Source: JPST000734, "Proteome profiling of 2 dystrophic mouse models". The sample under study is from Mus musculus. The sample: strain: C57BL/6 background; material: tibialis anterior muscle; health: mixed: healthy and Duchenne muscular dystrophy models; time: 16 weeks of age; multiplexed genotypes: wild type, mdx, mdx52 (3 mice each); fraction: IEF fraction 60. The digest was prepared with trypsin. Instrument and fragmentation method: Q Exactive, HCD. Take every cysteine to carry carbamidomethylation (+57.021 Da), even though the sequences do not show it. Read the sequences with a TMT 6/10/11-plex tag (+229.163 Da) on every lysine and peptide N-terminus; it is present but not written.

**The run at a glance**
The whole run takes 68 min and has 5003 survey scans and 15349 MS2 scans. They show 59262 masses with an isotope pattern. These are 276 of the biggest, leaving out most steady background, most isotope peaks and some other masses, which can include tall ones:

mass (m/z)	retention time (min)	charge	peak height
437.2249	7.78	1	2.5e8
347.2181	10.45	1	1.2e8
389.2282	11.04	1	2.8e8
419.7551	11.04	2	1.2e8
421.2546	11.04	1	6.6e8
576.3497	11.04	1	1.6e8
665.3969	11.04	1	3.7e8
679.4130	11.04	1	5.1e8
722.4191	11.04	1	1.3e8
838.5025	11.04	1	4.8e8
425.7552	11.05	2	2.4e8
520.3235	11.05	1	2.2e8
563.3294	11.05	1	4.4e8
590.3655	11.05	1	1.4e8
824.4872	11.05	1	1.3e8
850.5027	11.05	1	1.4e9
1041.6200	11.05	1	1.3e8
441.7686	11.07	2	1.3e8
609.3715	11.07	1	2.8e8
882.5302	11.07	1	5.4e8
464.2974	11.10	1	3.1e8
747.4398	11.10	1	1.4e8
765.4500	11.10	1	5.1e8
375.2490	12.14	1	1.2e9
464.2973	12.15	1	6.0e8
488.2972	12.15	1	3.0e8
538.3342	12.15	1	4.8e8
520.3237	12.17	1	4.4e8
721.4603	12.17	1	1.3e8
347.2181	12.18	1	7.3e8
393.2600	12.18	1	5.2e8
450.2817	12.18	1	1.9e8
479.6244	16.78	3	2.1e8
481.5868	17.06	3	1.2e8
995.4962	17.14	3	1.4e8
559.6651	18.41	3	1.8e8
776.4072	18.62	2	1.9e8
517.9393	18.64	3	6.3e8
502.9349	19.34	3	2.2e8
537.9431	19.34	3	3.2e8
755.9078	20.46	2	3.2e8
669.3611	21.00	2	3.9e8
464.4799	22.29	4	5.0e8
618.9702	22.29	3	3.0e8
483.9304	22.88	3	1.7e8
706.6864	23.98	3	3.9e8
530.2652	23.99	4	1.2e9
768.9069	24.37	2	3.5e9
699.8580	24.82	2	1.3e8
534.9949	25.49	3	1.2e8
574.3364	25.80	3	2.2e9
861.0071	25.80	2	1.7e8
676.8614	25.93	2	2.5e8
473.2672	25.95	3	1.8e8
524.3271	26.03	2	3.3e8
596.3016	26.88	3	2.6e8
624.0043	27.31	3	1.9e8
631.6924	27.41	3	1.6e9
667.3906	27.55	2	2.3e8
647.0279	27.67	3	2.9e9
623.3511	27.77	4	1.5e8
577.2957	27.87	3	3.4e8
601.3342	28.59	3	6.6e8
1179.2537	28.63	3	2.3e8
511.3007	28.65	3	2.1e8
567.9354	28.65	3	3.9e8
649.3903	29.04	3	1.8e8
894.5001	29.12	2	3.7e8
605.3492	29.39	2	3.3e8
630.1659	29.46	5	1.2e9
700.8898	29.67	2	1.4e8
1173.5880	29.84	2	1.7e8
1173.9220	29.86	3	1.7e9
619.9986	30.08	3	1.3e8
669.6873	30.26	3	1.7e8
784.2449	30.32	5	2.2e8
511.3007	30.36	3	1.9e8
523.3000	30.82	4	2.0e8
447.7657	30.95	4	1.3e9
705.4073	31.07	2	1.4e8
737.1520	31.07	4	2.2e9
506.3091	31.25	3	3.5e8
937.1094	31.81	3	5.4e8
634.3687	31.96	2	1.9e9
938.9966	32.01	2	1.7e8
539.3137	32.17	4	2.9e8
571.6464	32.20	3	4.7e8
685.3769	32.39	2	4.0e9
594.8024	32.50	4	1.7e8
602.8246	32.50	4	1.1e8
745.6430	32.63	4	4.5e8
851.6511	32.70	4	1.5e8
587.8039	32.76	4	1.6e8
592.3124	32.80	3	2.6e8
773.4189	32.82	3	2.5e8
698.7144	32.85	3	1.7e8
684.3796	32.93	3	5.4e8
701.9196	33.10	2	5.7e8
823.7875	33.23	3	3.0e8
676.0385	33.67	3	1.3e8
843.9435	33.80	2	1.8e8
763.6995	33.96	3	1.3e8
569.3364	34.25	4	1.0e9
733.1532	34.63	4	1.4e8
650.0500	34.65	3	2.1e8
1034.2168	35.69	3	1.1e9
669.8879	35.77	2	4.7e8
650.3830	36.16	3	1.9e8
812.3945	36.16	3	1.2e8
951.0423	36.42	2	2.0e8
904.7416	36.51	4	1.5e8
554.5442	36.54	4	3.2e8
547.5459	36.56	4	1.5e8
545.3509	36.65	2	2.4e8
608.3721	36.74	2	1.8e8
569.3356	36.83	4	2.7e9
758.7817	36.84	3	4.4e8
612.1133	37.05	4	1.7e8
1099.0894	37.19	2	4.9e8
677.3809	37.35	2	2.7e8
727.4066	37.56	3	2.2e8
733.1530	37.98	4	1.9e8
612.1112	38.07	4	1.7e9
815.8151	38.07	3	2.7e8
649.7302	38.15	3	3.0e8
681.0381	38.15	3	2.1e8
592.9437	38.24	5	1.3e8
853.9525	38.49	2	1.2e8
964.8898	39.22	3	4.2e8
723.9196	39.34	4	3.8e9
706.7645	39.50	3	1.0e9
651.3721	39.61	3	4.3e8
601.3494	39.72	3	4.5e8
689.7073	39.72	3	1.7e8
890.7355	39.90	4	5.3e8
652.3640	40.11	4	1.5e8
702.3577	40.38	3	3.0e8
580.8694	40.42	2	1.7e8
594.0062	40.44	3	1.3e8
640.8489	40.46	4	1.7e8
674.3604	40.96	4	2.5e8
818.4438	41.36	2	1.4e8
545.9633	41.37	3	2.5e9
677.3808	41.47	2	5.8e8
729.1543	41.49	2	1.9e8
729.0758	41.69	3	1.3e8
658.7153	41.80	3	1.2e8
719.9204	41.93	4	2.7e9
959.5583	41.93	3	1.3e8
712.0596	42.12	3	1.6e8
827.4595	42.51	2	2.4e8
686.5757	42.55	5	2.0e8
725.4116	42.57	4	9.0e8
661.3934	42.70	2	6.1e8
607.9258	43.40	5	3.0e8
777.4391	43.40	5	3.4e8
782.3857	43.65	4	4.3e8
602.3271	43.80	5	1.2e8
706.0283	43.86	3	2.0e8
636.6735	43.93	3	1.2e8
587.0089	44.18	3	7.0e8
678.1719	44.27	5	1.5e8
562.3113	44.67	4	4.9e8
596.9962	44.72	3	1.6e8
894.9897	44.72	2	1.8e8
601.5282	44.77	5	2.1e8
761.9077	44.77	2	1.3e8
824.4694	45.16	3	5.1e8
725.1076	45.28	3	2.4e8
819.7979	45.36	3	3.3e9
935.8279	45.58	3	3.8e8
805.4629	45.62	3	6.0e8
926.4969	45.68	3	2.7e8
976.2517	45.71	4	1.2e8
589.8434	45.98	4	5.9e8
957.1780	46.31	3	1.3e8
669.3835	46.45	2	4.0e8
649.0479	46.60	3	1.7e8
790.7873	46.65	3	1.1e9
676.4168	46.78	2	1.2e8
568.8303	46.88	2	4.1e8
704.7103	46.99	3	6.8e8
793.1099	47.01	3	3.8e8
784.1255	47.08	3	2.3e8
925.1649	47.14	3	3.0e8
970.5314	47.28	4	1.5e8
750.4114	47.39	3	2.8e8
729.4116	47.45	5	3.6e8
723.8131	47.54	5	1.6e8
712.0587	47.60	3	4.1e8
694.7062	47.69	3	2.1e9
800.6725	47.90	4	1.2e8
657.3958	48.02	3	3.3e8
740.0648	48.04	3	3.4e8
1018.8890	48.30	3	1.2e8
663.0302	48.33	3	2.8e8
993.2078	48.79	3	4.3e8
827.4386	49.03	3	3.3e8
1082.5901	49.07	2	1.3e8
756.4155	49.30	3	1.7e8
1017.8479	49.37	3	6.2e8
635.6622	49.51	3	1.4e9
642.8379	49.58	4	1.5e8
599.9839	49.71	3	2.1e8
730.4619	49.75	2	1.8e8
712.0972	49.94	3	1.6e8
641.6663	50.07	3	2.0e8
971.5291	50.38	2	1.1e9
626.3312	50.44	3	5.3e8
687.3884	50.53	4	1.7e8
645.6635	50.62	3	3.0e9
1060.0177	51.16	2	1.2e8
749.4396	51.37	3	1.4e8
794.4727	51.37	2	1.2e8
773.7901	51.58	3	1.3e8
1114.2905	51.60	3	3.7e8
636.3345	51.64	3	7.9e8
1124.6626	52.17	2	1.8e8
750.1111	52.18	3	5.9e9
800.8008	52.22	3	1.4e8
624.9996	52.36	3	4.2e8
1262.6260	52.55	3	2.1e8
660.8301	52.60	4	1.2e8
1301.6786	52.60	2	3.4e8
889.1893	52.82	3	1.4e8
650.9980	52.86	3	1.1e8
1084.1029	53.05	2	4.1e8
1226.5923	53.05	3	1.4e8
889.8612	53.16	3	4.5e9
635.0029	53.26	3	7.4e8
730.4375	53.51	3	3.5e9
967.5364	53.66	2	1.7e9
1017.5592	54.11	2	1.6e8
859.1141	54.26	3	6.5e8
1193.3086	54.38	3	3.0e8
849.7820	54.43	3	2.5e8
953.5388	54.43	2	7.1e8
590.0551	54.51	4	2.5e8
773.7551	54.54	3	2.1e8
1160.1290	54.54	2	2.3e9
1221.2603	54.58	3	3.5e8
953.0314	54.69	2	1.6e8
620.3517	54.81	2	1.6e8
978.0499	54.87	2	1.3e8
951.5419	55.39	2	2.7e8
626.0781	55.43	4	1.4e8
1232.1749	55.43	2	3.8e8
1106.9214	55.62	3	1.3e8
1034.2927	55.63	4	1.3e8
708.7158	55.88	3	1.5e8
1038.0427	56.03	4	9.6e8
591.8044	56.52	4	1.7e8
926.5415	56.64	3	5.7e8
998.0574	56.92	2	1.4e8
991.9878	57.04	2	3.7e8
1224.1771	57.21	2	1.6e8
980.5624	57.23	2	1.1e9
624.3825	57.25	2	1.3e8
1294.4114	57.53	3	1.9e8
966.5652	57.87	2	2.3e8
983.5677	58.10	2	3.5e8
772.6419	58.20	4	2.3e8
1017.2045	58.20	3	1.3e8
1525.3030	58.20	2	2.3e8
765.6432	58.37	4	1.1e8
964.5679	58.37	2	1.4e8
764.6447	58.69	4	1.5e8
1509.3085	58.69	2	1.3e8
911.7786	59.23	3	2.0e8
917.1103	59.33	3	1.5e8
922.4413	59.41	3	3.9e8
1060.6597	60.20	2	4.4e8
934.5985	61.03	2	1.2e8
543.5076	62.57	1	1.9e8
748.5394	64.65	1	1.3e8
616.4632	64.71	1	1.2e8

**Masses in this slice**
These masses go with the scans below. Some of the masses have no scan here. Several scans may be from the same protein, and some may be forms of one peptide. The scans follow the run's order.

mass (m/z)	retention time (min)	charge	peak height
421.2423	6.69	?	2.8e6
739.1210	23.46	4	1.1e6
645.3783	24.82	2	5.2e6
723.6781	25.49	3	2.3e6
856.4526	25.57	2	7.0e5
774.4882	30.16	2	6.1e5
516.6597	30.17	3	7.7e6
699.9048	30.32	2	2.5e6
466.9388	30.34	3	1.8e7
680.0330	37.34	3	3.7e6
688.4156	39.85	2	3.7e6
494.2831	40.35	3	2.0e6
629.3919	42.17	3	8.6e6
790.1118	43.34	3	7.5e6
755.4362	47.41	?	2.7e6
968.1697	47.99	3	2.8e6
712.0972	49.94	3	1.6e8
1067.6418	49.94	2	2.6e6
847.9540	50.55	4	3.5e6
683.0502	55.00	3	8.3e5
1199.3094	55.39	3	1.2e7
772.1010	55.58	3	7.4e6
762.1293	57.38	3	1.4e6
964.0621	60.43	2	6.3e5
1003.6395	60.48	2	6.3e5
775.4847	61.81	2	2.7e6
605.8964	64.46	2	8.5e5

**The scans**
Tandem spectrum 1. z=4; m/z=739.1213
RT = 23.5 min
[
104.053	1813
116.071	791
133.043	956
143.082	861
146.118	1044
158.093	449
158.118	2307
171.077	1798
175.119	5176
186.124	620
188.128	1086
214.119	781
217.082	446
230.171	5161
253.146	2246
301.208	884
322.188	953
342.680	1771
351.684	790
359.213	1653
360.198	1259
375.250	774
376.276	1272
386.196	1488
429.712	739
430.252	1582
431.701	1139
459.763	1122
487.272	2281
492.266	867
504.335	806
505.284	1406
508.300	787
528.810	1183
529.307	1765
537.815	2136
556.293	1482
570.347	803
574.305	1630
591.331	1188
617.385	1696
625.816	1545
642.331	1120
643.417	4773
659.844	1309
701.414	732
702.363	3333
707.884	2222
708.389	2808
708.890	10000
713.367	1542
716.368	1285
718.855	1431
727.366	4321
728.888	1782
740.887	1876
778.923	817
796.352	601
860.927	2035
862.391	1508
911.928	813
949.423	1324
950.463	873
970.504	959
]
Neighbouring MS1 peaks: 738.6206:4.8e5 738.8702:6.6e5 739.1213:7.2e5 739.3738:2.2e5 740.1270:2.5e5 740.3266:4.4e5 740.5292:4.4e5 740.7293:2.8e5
Best candidate: AEGSQCSSENVVPSTDKPN[+0.9840]SSRR as its M+2 isotope - very likely
Ion assignments:
175.119  y1
230.171  whole tag
702.363  b5
487.272  b3
253.146  y4²⁺
537.815  y7²⁺
728.888  y11-H2O²⁺
529.307  y7-NH3²⁺
574.305  b4
430.252  b2
862.391  b6
556.293  b4-H2O
505.284  y4
949.423  b7
528.810  y7-H2O²⁺
133.043  Imm-C(cam)
301.208  b1
492.266  y11³⁺
778.923  y12-NH3²⁺
570.347  internal-DKP
158.093  y1-NH3

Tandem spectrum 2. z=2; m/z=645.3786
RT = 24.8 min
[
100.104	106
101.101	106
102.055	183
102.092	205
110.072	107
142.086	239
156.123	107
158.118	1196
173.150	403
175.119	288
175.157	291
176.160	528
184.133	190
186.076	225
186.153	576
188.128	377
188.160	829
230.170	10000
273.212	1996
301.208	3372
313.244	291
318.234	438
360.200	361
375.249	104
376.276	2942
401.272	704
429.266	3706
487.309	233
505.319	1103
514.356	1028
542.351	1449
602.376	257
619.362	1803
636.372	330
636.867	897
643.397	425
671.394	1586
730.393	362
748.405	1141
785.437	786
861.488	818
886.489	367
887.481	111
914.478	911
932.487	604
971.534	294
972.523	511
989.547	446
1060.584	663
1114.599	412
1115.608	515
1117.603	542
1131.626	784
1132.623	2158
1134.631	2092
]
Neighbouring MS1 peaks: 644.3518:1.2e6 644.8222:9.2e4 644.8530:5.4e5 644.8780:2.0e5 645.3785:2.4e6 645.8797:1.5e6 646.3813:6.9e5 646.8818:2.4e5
Best candidate: AQLENEK - near certain
Ion assignments:
230.170  whole tag
429.266  b2
301.208  b1
376.276  y1
273.212  a1
619.362  y3
671.394  b4
542.351  b3
748.405  y4
505.319  y2
514.356  a3
914.478  b6
636.867  p-NH3²⁺
861.488  y5
785.437  b5
401.272  a2
972.523  y6-NH3
989.547  y6
643.397  a4
886.489  a6
730.393  y4-H2O
636.372  p-H2O²⁺
971.534  y6-H2O
487.309  y2-H2O
102.055  Imm-E

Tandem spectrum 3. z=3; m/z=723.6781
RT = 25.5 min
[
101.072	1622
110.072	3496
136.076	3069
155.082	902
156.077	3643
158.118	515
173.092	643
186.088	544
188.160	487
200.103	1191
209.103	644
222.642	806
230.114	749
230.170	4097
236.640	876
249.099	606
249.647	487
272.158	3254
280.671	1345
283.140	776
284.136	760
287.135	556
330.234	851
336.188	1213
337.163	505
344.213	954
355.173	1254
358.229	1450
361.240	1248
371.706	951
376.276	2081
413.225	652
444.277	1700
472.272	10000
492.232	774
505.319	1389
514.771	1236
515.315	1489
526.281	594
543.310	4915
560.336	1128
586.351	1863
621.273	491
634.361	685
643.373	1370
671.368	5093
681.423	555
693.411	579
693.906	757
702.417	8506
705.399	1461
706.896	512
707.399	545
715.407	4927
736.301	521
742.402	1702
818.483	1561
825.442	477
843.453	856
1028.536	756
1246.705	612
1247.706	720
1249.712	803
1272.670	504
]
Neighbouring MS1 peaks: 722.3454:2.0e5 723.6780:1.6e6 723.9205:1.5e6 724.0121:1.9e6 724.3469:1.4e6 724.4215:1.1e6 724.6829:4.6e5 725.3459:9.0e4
Best candidate: GGQAQATQGYLEDEHAGAH - near certain
Ion assignments:
472.272  b3
671.368  b5
543.310  b4
230.170  whole tag
156.077  y1
110.072  Imm-H
136.076  Imm-Y
742.402  b6
444.277  a3
101.072  Imm-Q
515.315  a4
643.373  a5
355.173  y4
200.103  internal-QA
344.213  b2
155.082  internal-AT-H2O
843.453  b7
492.232  y5
284.136  y3
1028.536  b9
230.114  internal-TQ
209.103  y2-H2O
173.092  internal-AT
526.281  b4-NH3
287.135  internal-TQG
186.088  internal-GQ
736.301  y7
337.163  y4-H2O
621.273  y6
825.442  b7-H2O

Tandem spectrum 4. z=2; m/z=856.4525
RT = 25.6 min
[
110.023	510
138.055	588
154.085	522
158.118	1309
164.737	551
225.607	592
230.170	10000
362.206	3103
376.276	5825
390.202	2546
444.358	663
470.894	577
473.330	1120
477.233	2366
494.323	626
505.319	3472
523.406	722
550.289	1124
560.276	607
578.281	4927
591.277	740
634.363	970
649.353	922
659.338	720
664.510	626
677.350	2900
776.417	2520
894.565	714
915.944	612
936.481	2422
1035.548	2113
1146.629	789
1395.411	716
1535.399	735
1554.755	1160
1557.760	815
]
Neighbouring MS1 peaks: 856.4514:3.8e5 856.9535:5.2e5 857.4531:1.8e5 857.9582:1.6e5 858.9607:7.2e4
Best candidate: CSTVVSSQEEK - near certain
Ion assignments:
230.170  whole tag
376.276  y1
578.281  b3
505.319  y2
362.206  a1
677.350  b4
390.202  b1
776.417  b5
936.481  y6
477.233  b2
1035.548  y7
550.289  a3
634.363  y3
649.353  a4
659.338  b4-H2O
560.276  b3-H2O

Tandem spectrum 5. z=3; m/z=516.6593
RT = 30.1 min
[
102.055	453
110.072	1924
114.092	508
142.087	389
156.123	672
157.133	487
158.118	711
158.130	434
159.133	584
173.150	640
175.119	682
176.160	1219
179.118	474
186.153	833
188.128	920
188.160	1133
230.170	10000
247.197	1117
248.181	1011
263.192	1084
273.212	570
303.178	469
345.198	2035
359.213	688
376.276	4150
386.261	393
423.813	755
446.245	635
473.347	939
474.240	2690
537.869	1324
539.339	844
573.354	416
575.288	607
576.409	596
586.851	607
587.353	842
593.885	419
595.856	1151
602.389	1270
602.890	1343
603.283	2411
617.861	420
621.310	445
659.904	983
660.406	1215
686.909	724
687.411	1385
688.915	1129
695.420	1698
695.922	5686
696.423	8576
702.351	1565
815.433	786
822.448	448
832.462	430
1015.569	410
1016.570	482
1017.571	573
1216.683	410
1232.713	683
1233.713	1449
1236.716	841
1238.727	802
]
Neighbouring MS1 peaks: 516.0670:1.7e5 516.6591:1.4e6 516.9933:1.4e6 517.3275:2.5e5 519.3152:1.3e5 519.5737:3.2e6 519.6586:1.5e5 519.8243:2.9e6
Best candidate: DEEVLKK - near certain
Ion assignments:
230.170  whole tag
376.276  y1
474.240  b2
603.283  b3
345.198  b1
702.351  b4
602.890  y6²⁺ M+1
537.869  y5²⁺
602.389  y6²⁺
473.347  y4²⁺
587.353  b6²⁺ M+1
815.433  b5
423.813  y3²⁺
446.245  a2
586.851  b6²⁺
575.288  a3
102.055  Imm-E

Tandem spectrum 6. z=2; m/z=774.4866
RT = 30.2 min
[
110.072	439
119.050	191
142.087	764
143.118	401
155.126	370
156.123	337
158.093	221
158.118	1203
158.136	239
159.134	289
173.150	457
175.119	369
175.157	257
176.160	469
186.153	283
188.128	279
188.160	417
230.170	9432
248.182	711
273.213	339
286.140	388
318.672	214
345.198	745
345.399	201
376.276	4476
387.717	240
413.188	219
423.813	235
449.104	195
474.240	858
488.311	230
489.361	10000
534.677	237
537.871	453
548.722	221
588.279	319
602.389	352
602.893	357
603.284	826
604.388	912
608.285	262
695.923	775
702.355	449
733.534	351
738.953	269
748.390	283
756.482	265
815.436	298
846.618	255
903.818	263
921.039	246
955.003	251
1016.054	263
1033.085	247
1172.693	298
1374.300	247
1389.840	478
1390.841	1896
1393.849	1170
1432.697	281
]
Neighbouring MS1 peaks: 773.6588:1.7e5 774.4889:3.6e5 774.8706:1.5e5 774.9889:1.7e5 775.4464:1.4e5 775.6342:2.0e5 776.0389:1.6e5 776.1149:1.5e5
The same neutral mass as scan 5, at another charge and at about the same time. Recurring here: that scan's b1, b2, b3, b4, b5, y1, y5²⁺ and y6²⁺.
Best candidate: DEEVLKK - near certain
Ion assignments:
230.170  whole tag
376.276  y1
474.240  b2
603.284  b3
345.198  b1
537.871  y5²⁺
702.355  b4
602.893  y6²⁺ M+1
602.389  y6²⁺
733.534  y2
815.436  b5
1172.693  b6
846.618  y3

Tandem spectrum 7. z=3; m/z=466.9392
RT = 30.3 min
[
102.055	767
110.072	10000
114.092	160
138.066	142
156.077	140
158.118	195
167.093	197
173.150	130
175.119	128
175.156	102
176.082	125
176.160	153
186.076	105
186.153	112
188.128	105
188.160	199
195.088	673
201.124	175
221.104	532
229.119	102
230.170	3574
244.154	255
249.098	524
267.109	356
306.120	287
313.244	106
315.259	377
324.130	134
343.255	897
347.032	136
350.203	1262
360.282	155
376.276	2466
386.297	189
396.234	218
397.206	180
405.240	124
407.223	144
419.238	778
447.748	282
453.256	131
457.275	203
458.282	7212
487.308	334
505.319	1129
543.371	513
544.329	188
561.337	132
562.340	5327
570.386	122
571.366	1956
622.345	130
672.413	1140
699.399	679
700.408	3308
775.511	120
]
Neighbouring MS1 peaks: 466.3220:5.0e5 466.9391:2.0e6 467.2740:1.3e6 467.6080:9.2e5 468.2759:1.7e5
Best candidate: LDIEHGEK - near certain
Ion assignments:
110.072  Imm-H
458.282  b2
562.340  y3
230.170  whole tag
700.408  b4
376.276  y1
571.366  b3
350.203  y4²⁺
672.413  a4
505.319  y2
343.255  b1
419.238  b5²⁺
102.055  Imm-E
699.399  y4
195.088  internal-HG
249.098  internal-EH-H2O
543.371  a3
315.259  a1
267.109  internal-EH
487.308  y2-H2O
306.120  internal-EHG-H2O
447.748  b6²⁺
167.093  internal-HG-CO
544.329  y3-H2O
201.124  internal-DI-CO
324.130  internal-EHG
229.119  internal-DI

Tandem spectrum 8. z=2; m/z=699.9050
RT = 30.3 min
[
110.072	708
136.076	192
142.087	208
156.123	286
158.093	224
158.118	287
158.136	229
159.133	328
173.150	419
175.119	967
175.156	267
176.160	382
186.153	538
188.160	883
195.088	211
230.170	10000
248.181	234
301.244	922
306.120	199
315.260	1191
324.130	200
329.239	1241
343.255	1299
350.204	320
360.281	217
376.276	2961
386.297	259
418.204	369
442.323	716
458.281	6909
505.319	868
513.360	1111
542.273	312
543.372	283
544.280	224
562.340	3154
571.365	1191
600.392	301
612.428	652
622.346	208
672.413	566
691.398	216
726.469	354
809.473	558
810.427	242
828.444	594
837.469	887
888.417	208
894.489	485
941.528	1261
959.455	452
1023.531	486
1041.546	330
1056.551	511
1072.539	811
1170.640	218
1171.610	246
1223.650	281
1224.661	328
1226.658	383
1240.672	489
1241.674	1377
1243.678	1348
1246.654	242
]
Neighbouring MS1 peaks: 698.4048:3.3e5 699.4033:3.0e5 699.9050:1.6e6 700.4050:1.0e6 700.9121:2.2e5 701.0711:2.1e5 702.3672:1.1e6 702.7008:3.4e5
The same neutral mass as scan 7, in a different charge state and at about the same time. Shared peaks include scan 7's b1, b2, b3, y1, y2, y3 and y4²⁺.
Best candidate: LDIEHGEK - near certain
Ion assignments:
230.170  whole tag
458.281  b2
562.340  y3
376.276  y1
343.255  b1
941.528  y6
315.260  a1
571.365  b3
837.469  b5
505.319  y2
110.072  Imm-H
828.444  y5
809.473  a5
1056.551  y7
1023.531  b7
894.489  b6
350.204  y4²⁺
543.372  a3
810.427  y5-H2O
691.398  p-NH3²⁺
195.088  internal-HG
324.130  internal-EHG
306.120  internal-EHG-H2O

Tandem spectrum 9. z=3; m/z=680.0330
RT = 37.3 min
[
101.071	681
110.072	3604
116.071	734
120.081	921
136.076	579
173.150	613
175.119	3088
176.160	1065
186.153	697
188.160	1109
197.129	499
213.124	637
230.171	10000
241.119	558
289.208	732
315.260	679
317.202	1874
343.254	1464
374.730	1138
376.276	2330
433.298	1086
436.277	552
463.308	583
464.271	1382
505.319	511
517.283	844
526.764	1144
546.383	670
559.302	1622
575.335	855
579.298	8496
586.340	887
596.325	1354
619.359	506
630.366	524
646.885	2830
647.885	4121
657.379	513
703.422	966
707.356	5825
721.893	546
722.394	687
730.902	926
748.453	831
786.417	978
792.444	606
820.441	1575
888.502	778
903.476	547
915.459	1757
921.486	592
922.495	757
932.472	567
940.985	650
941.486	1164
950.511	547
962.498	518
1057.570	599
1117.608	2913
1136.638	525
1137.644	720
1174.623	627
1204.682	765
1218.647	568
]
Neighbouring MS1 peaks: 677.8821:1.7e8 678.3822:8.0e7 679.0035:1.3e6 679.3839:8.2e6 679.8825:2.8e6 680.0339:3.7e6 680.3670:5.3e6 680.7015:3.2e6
Best candidate: SFDQLTPE[+14.0157]ESKER - toss-up; or SFDQLTPEE[+14.0157]SKER - toss-up
The doubt is over which residue is modified.
Ion assignments (best match):
230.171  whole tag
579.298  b3
707.356  b4
175.119  y1
1117.608  y7
317.202  b1
559.302  y7²⁺
820.441  b5
464.271  b2
374.730  y4²⁺
120.081  Imm-F
748.453  y4
289.208  a1
722.394  y10-NH3²⁺ M+1
101.071  Imm-Q
792.444  a5
921.486  b6
1218.647  y8
436.277  a2
903.476  b6-H2O
721.893  y10-NH3²⁺

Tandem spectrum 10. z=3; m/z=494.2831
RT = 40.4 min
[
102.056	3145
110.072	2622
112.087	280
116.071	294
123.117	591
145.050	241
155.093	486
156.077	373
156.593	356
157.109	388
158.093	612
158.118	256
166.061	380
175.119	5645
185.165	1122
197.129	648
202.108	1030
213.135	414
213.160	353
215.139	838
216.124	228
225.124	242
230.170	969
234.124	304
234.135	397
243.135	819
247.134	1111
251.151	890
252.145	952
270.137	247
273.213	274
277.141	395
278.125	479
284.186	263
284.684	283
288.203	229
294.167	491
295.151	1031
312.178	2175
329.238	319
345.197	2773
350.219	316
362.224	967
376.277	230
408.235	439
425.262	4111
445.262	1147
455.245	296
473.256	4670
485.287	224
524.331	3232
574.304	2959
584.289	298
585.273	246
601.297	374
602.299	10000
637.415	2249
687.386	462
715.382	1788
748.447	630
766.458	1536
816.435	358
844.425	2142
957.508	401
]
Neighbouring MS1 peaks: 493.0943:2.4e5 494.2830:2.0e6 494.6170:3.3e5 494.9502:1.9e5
Best candidate: DQEIELVIHR - near certain
Ion assignments:
602.299  b3
175.119  y1
473.256  b2
425.262  y3
524.331  y4
102.056  Imm-E
574.304  a3
345.197  b1
110.072  Imm-H
637.415  y5
312.178  y2
844.425  b5
715.382  b4
766.458  y6
445.262  a2
185.165  internal-LV-CO
295.151  y2-NH3
230.170  whole tag
251.151  internal-IH
215.139  internal-EI-CO
243.135  internal-EI
748.447  y6-H2O
158.093  y1-NH3
294.167  y2-H2O
687.386  a4
408.235  y3-NH3
213.135  y3²⁺
957.508  b6
157.109  y1-H2O
816.435  a5
156.593  y2²⁺
213.160  internal-LV
350.219  internal-VIH
584.289  b3-H2O
455.245  b2-H2O
112.087  Imm-R-NH3
585.273  b3-NH3
225.124  internal-EI-H2O

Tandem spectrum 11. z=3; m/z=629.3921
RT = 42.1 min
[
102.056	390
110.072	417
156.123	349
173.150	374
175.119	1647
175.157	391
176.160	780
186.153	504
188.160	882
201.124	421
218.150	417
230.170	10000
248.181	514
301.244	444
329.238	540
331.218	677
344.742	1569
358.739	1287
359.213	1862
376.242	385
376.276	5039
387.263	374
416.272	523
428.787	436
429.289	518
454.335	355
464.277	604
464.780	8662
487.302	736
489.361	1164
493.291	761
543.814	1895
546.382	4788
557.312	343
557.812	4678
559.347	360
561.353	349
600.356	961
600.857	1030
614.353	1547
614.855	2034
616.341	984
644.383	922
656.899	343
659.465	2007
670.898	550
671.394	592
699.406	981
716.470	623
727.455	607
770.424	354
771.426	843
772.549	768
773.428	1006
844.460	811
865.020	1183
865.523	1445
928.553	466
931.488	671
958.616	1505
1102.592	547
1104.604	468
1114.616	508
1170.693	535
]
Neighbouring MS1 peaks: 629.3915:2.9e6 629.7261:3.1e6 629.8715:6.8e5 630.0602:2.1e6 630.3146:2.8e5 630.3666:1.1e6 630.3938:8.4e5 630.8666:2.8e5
Best candidate: EKPDGELLGIK - near certain
Ion assignments:
230.170  whole tag
464.780  b4²⁺
376.276  y1
546.382  y3
557.812  b6²⁺
614.855  b7²⁺ M+1
659.465  y4
359.213  b1
614.353  b7²⁺
958.616  y7
358.739  b2²⁺
489.361  y2
699.406  b9²⁺
772.549  y5
493.291  b5²⁺
331.218  a1
716.470  b2
671.394  b8²⁺ M+1
670.898  b8²⁺
1170.693  y9
1114.616  b6
928.553  b4
102.056  Imm-E

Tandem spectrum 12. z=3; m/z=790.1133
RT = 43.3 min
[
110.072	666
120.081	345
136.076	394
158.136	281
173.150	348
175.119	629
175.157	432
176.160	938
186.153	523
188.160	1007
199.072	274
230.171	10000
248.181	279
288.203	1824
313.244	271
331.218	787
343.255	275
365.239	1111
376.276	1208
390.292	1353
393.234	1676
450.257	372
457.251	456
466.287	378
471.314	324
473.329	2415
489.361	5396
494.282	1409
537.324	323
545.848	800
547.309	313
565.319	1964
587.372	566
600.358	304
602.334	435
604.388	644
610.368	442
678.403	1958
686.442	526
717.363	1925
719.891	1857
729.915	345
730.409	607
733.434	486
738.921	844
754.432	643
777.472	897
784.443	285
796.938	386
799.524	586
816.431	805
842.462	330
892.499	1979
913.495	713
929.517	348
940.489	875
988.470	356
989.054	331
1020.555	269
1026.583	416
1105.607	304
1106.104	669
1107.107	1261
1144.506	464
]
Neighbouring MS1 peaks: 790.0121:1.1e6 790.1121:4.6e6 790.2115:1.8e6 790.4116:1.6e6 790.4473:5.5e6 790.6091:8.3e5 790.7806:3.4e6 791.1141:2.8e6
Best candidate: no peptide assigned

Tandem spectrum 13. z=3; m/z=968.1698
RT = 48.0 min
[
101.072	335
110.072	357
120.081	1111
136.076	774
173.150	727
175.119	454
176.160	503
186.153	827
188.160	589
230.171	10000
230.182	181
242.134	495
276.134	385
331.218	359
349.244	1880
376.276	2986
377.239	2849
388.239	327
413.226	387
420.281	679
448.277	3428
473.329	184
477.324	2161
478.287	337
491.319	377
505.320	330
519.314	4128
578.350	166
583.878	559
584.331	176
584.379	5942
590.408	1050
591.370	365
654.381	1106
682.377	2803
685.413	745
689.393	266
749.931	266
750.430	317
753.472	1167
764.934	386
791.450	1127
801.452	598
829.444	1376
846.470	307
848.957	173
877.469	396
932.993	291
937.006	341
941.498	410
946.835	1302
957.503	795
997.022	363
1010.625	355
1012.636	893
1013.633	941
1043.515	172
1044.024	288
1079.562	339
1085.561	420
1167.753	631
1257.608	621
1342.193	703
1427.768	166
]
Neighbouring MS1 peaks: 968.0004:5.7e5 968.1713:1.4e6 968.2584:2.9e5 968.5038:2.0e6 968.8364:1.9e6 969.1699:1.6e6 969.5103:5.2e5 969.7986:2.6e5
Best candidate: FAAYFQQGDM[+15.9949]ESN[+0.9840]GKYITK - near certain
Ion assignments:
230.171  whole tag
584.379  y6²⁺
519.314  b3
448.277  b2
376.276  y1
377.239  b1
682.377  b4
477.324  y2
349.244  a1
829.444  b5
946.835  p-CH4SO³⁺
753.472  y4
120.081  Imm-F
654.381  a4
590.408  y3
957.503  b6
136.076  Imm-Y
685.413  y8²⁺
420.281  a2
1167.753  y6
1257.608  b9
801.452  a5
1085.561  b7
276.134  internal-FQ
491.319  a3
101.072  Imm-Q
750.430  y9²⁺ M+1
749.931  y9²⁺
578.350  internal-GKY

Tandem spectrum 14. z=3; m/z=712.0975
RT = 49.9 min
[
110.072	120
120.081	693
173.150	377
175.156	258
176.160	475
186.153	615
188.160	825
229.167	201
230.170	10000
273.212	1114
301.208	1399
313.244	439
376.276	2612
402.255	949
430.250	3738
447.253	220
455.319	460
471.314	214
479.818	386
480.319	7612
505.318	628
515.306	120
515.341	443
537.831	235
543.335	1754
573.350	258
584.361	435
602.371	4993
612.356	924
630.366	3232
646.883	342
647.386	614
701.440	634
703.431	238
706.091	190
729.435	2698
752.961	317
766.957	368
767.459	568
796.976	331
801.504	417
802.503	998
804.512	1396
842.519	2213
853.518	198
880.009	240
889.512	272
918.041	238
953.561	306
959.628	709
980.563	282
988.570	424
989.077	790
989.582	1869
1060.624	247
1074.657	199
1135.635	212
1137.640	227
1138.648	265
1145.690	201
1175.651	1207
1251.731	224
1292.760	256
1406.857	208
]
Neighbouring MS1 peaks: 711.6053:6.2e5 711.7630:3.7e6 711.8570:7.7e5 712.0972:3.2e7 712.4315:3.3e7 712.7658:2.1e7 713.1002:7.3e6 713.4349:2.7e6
Best candidate: AELSVIFADKPEK - near certain
Ion assignments:
230.170  whole tag
480.319  y4²⁺
602.371  y3
430.250  b2
630.366  b4
729.435  b5
376.276  y1
842.519  b6
989.582  b7
543.335  b3
301.208  b1
1175.651  b9
273.212  a1
402.255  a2
612.356  b4-H2O
959.628  y4
120.081  Imm-F
701.440  a5
505.318  y2
767.459  b10²⁺ M+1
455.319  internal-KP
515.341  a3
584.361  y3-H2O
766.957  b10²⁺
646.883  y7²⁺
752.961  y9²⁺
573.350  y6²⁺
1292.760  y7
1060.624  b8
880.009  b12²⁺
703.431  y8²⁺
537.831  y5²⁺
471.314  y4-H2O²⁺
1145.690  y6
1074.657  y5
706.091  p-H2O³⁺

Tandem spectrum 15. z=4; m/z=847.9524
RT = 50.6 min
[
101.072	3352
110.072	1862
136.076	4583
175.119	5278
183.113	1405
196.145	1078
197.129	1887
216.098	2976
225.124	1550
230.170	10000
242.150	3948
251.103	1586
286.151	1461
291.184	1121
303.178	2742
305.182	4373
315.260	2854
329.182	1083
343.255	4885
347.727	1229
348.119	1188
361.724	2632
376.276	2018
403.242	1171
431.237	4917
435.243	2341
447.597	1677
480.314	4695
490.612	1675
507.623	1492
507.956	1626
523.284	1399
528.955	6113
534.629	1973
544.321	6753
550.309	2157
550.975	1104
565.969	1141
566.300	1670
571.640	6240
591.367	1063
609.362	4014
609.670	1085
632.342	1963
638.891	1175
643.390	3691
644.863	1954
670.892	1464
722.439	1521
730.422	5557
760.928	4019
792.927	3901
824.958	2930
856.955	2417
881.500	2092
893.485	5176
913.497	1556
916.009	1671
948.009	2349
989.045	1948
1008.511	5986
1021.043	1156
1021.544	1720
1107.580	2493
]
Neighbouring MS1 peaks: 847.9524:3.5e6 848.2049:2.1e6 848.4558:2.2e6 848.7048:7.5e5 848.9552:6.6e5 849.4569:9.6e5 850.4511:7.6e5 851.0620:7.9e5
Best candidate: IHELM[+15.9949]NKEDQLSQLQVDYSVLQQR - near certain
Ion assignments:
230.170  whole tag
544.321  y4
571.640  b10³⁺
528.955  b9³⁺
1008.511  y8
730.422  y6
175.119  y1
893.485  y7
431.237  y3
343.255  b1
480.314  b2
136.076  Imm-Y
305.182  b3²⁺
609.362  b3
242.150  internal-QL
792.927  b9²⁺
643.390  y5
101.072  Imm-Q
216.098  internal-SQ
315.260  a1
303.178  y2
361.724  b4²⁺
1107.580  y9
856.955  b10²⁺
948.009  b12-H2O²⁺
435.243  b5²⁺
110.072  Imm-H
1021.544  b13²⁺ M+1
447.597  b7³⁺
490.612  b8³⁺
251.103  internal-YS
913.497  b11²⁺
722.439  b4
670.892  b7²⁺
286.151  y2-NH3
1021.043  b13²⁺
329.182  internal-QLS

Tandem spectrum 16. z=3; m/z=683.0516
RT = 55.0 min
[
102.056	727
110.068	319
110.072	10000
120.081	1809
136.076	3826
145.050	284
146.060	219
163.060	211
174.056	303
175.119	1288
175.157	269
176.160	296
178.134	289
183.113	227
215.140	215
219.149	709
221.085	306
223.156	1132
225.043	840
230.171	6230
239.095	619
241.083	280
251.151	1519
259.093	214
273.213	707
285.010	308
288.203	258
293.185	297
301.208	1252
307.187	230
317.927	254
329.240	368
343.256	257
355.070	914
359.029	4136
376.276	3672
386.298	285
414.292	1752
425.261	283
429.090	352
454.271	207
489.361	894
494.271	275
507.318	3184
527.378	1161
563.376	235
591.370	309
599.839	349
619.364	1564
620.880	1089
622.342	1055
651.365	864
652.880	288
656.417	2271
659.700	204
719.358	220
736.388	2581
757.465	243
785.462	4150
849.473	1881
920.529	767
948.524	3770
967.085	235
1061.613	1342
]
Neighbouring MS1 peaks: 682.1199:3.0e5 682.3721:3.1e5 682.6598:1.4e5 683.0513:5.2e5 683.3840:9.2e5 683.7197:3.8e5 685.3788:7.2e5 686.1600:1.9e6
Best candidate: AIIEEYLHLNDMK - near certain
Ion assignments:
110.072  Imm-H
230.171  whole tag
785.462  b5
136.076  Imm-Y
948.524  b6
376.276  y1
507.318  y2
736.388  y4
656.417  b4
849.473  y5
414.292  b2
251.151  internal-LH
1061.613  b7
301.208  b1
527.378  b3
223.156  internal-LH-CO
622.342  y3
920.529  a6
102.056  Imm-E
273.213  a1
599.839  b8²⁺
386.298  a2
241.083  internal-EE-H2O
757.465  a5
719.358  y4-NH3
259.093  internal-EE

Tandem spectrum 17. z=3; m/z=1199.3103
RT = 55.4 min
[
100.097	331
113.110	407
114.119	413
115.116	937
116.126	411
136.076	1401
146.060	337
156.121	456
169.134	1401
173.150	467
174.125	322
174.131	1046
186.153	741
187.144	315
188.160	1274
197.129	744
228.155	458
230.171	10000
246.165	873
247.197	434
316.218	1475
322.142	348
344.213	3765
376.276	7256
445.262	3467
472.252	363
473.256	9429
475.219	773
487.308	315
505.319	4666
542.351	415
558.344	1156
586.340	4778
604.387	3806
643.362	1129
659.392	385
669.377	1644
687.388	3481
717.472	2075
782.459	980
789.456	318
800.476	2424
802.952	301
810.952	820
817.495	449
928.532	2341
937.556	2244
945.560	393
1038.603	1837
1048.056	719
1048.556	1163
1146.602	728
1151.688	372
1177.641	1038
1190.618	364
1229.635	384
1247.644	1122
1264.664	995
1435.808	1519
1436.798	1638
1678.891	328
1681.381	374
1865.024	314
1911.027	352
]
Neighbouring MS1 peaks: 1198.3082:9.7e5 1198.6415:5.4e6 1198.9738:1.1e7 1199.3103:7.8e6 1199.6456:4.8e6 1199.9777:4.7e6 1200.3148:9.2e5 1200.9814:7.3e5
Best candidate: no reliable match

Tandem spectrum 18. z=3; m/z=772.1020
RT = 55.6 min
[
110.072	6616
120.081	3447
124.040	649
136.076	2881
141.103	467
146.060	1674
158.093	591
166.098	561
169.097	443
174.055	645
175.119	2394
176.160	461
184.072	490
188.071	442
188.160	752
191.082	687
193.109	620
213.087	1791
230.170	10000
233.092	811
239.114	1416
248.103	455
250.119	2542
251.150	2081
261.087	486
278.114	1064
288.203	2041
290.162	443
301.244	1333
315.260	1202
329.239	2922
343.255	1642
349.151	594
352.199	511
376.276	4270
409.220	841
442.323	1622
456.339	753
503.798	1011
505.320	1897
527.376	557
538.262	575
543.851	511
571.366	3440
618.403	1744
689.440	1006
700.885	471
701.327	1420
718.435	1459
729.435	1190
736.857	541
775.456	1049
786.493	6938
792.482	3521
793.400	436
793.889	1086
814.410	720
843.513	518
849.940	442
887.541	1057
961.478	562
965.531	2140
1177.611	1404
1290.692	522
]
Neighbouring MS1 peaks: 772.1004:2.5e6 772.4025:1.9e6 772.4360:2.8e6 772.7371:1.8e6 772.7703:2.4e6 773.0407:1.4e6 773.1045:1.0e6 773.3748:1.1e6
Best candidate: VLEFGW[+3.9949]PDLHTPALEK - very likely
Ion assignments:
230.170  whole tag
786.493  y5
110.072  Imm-H
376.276  y1
120.081  Imm-F
571.366  b3
329.239  b1
965.531  b6
251.150  internal-LH
505.320  y2
213.087  internal-PD
618.403  y3
442.323  b2
718.435  b4
239.114  internal-HT
1177.611  b8
301.244  a1
887.541  y6
775.456  b5
503.798  y7-H2O²⁺
689.440  y4
1290.692  b9
352.199  internal-LHT
141.103  internal-PA-CO
248.103  internal-GW[+3.9949]
169.097  internal-PA

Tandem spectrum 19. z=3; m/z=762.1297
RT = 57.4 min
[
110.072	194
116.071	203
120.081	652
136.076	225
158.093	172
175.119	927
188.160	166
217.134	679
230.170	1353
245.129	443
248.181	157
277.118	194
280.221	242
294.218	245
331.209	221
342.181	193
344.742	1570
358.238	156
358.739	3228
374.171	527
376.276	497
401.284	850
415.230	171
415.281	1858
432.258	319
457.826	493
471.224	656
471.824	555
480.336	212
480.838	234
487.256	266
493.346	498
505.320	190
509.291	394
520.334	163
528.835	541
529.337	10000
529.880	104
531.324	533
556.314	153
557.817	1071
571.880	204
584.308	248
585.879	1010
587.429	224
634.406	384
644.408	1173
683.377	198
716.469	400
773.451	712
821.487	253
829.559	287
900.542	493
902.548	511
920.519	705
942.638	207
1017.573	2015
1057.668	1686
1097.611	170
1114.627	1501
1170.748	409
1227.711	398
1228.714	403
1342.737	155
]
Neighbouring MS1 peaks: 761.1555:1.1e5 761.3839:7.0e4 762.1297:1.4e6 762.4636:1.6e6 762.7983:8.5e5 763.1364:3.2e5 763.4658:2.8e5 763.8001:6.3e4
Best candidate: KELIDLPPFEIVTGVR - near certain
Ion assignments:
529.337  b5²⁺
358.739  b2²⁺
1017.573  y9
415.281  b3²⁺
1057.668  b5
1114.627  y10
230.170  whole tag
644.408  y6
557.817  y10²⁺
585.879  b6²⁺
175.119  y1
773.451  y7
920.519  y8
217.134  internal-PF-CO
471.224  internal-PPFE
120.081  Imm-F
471.824  b4²⁺
531.324  y5
374.171  internal-PFE
245.129  internal-PF
1170.748  b6
1228.714  y11 M+1
716.469  b2
1227.711  y11
509.291  y9²⁺
634.406  b7²⁺
432.258  y4
829.559  b3
487.256  internal-PFEI
584.308  internal-PPFEI
294.218  b1²⁺
587.429  b1
331.209  y3
942.638  b4
683.377  internal-PPFEIV
277.118  internal-FE
342.181  internal-PPF
158.093  y1-NH3
415.230  y4-NH3
520.334  b5-H2O²⁺
1342.737  y12

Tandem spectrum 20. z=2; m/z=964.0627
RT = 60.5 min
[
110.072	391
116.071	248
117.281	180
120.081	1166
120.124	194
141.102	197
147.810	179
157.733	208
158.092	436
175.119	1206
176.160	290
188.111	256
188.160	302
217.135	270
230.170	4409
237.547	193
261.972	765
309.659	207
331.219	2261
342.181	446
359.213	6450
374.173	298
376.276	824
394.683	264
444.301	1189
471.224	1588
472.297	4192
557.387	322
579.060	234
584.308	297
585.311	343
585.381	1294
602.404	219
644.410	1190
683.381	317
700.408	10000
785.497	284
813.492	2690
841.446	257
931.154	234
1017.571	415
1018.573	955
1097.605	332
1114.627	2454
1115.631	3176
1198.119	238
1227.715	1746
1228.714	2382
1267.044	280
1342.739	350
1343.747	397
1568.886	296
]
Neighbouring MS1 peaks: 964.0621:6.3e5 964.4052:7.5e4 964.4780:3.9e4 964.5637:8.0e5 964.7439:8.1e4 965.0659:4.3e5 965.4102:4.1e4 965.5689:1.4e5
Against scan 19, the neutral mass is about 357.26 Da lighter. The peaks in common include scan 19's y1, y6, y9, y10, y11 and y12. Moved by the same mass: scan 19's b2 to 359.213 (b1 here), b3 to 472.297 (b2 here), b4 to 585.381 (b3 here), b5 to 700.408 (b4 here), b6 to 813.492 (b5 here).
Best candidate: ELIDLPPFEIVTGVR - near certain
Ion assignments:
700.408  b4
359.213  b1
230.170  whole tag
472.297  b2
1115.631  y10 M+1
813.492  b5
1114.627  y10
1228.714  y11 M+1
331.219  a1
1227.715  y11
471.224  internal-PPFE
585.381  b3
175.119  y1
644.410  y6
444.301  a2
120.081  Imm-F
342.181  internal-PPF
158.092  y1-NH3
1017.571  y9
1343.747  y12 M+1
1342.739  y12
1097.605  y10-NH3
557.387  a3
683.381  internal-PPFEIV
374.173  internal-PFE
584.308  internal-PPFEI
785.497  a5

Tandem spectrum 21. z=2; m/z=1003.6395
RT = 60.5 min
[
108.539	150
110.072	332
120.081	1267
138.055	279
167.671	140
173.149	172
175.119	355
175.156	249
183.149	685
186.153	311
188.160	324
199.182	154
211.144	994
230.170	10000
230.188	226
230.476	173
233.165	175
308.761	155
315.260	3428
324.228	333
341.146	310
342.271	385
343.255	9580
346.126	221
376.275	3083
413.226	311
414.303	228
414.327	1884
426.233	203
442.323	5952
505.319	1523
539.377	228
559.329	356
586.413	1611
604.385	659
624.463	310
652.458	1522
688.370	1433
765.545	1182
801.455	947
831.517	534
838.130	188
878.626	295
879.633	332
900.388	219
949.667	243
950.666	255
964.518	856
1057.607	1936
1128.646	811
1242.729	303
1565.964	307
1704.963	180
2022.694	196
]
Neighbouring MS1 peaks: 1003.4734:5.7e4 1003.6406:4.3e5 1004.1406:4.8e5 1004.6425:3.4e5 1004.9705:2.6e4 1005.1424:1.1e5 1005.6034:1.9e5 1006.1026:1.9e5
Best candidate: LVPLLLAPENLVEK - near certain
Ion assignments:
230.170  whole tag
343.255  b1
442.323  b2
315.260  a1
376.275  y1
1057.607  y7
414.327  a2
505.319  y2
652.458  b4
765.545  b5
211.144  internal-PL
1128.646  y8
183.149  internal-PL-CO
604.385  y3
831.517  y5
324.228  internal-PLL
624.463  a4
341.146  internal-PEN
878.626  b6
950.666  b7 M+1
949.667  b7
539.377  b3

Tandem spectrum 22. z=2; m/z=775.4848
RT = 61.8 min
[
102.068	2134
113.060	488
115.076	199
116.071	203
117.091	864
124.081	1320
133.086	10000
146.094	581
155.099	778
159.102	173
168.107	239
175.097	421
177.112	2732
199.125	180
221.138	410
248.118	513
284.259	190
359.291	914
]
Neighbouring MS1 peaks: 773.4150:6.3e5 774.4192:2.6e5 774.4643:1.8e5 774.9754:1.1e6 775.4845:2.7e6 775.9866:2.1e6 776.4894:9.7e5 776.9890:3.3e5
Best candidate: none found

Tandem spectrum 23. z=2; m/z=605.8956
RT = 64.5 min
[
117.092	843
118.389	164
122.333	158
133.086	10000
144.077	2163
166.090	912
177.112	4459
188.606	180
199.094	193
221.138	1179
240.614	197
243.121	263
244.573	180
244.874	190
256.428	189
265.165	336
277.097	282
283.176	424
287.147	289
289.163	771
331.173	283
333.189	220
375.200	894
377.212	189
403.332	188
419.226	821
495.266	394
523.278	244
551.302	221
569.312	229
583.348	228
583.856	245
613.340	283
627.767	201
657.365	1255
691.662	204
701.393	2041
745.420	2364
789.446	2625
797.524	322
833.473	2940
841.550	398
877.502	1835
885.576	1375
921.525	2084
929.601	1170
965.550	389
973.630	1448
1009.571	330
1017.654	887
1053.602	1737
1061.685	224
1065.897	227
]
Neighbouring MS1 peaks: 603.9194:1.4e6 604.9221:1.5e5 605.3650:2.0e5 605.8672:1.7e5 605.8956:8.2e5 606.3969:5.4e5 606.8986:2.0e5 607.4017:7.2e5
Best candidate: not identified

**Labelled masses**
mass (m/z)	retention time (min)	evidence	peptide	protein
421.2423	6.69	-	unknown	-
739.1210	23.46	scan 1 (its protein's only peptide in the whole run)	AEGSQCSSENVVPSTDKPN[+0.9840]SSRR as its M+2 isotope	Alpk3 (rests on one peptide)
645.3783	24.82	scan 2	AQLENEK	Rdx (or a close relative)
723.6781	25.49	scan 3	GGQAQATQGYLEDEHAGAH	Apobec2
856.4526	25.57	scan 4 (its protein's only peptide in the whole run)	CSTVVSSQEEK	Ankhd1 (rests on one peptide)
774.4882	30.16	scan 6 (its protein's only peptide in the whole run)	DEEVLKK	Ddx39b (rests on one peptide)
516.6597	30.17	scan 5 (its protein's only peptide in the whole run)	DEEVLKK	Ddx39b (rests on one peptide)
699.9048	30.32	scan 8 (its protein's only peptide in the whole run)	LDIEHGEK	Wdr53 (rests on one peptide)
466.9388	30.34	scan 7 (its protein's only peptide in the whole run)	LDIEHGEK	Wdr53 (rests on one peptide)
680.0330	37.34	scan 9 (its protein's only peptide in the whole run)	SFDQLTPE[+14.0157]ESKER (site uncertain)	Calu (rests on one peptide)
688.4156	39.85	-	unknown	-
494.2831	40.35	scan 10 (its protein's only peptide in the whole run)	DQEIELVIHR	Cep131 (rests on one peptide)
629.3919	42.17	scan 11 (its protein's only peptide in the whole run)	EKPDGELLGIK	Tcof1 (rests on one peptide)
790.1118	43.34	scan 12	unknown	-
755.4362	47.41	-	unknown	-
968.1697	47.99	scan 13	FAAYFQQGDM[+15.9949]ESN[+0.9840]GKYITK	Gpi
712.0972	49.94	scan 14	AELSVIFADKPEK	Acsl1
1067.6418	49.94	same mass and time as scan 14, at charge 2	AELSVIFADKPEK	Acsl1
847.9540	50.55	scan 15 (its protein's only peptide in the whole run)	IHELM[+15.9949]NKEDQLSQLQVDYSVLQQR	Filip1 (rests on one peptide)
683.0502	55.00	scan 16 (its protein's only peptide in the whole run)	AIIEEYLHLNDMK	Eif4g1 (rests on one peptide)
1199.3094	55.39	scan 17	unknown	-
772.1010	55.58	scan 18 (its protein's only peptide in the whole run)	VLEFGW[+3.9949]PDLHTPALEK	Tns1 (rests on one peptide)
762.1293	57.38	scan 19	KELIDLPPFEIVTGVR	Apobec2
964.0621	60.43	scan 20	ELIDLPPFEIVTGVR	Apobec2
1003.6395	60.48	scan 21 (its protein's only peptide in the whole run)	LVPLLLAPENLVEK	Atl2 (rests on one peptide)
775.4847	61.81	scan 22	unknown	-
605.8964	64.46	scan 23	unknown	-

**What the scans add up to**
- Scans 3, 19 and 20: 3 peptides of C->U-editing enzyme APOBEC-2 (Apobec2, Q9WV35). These scans cover residues 31-46 and 80-98 of its 224 residues.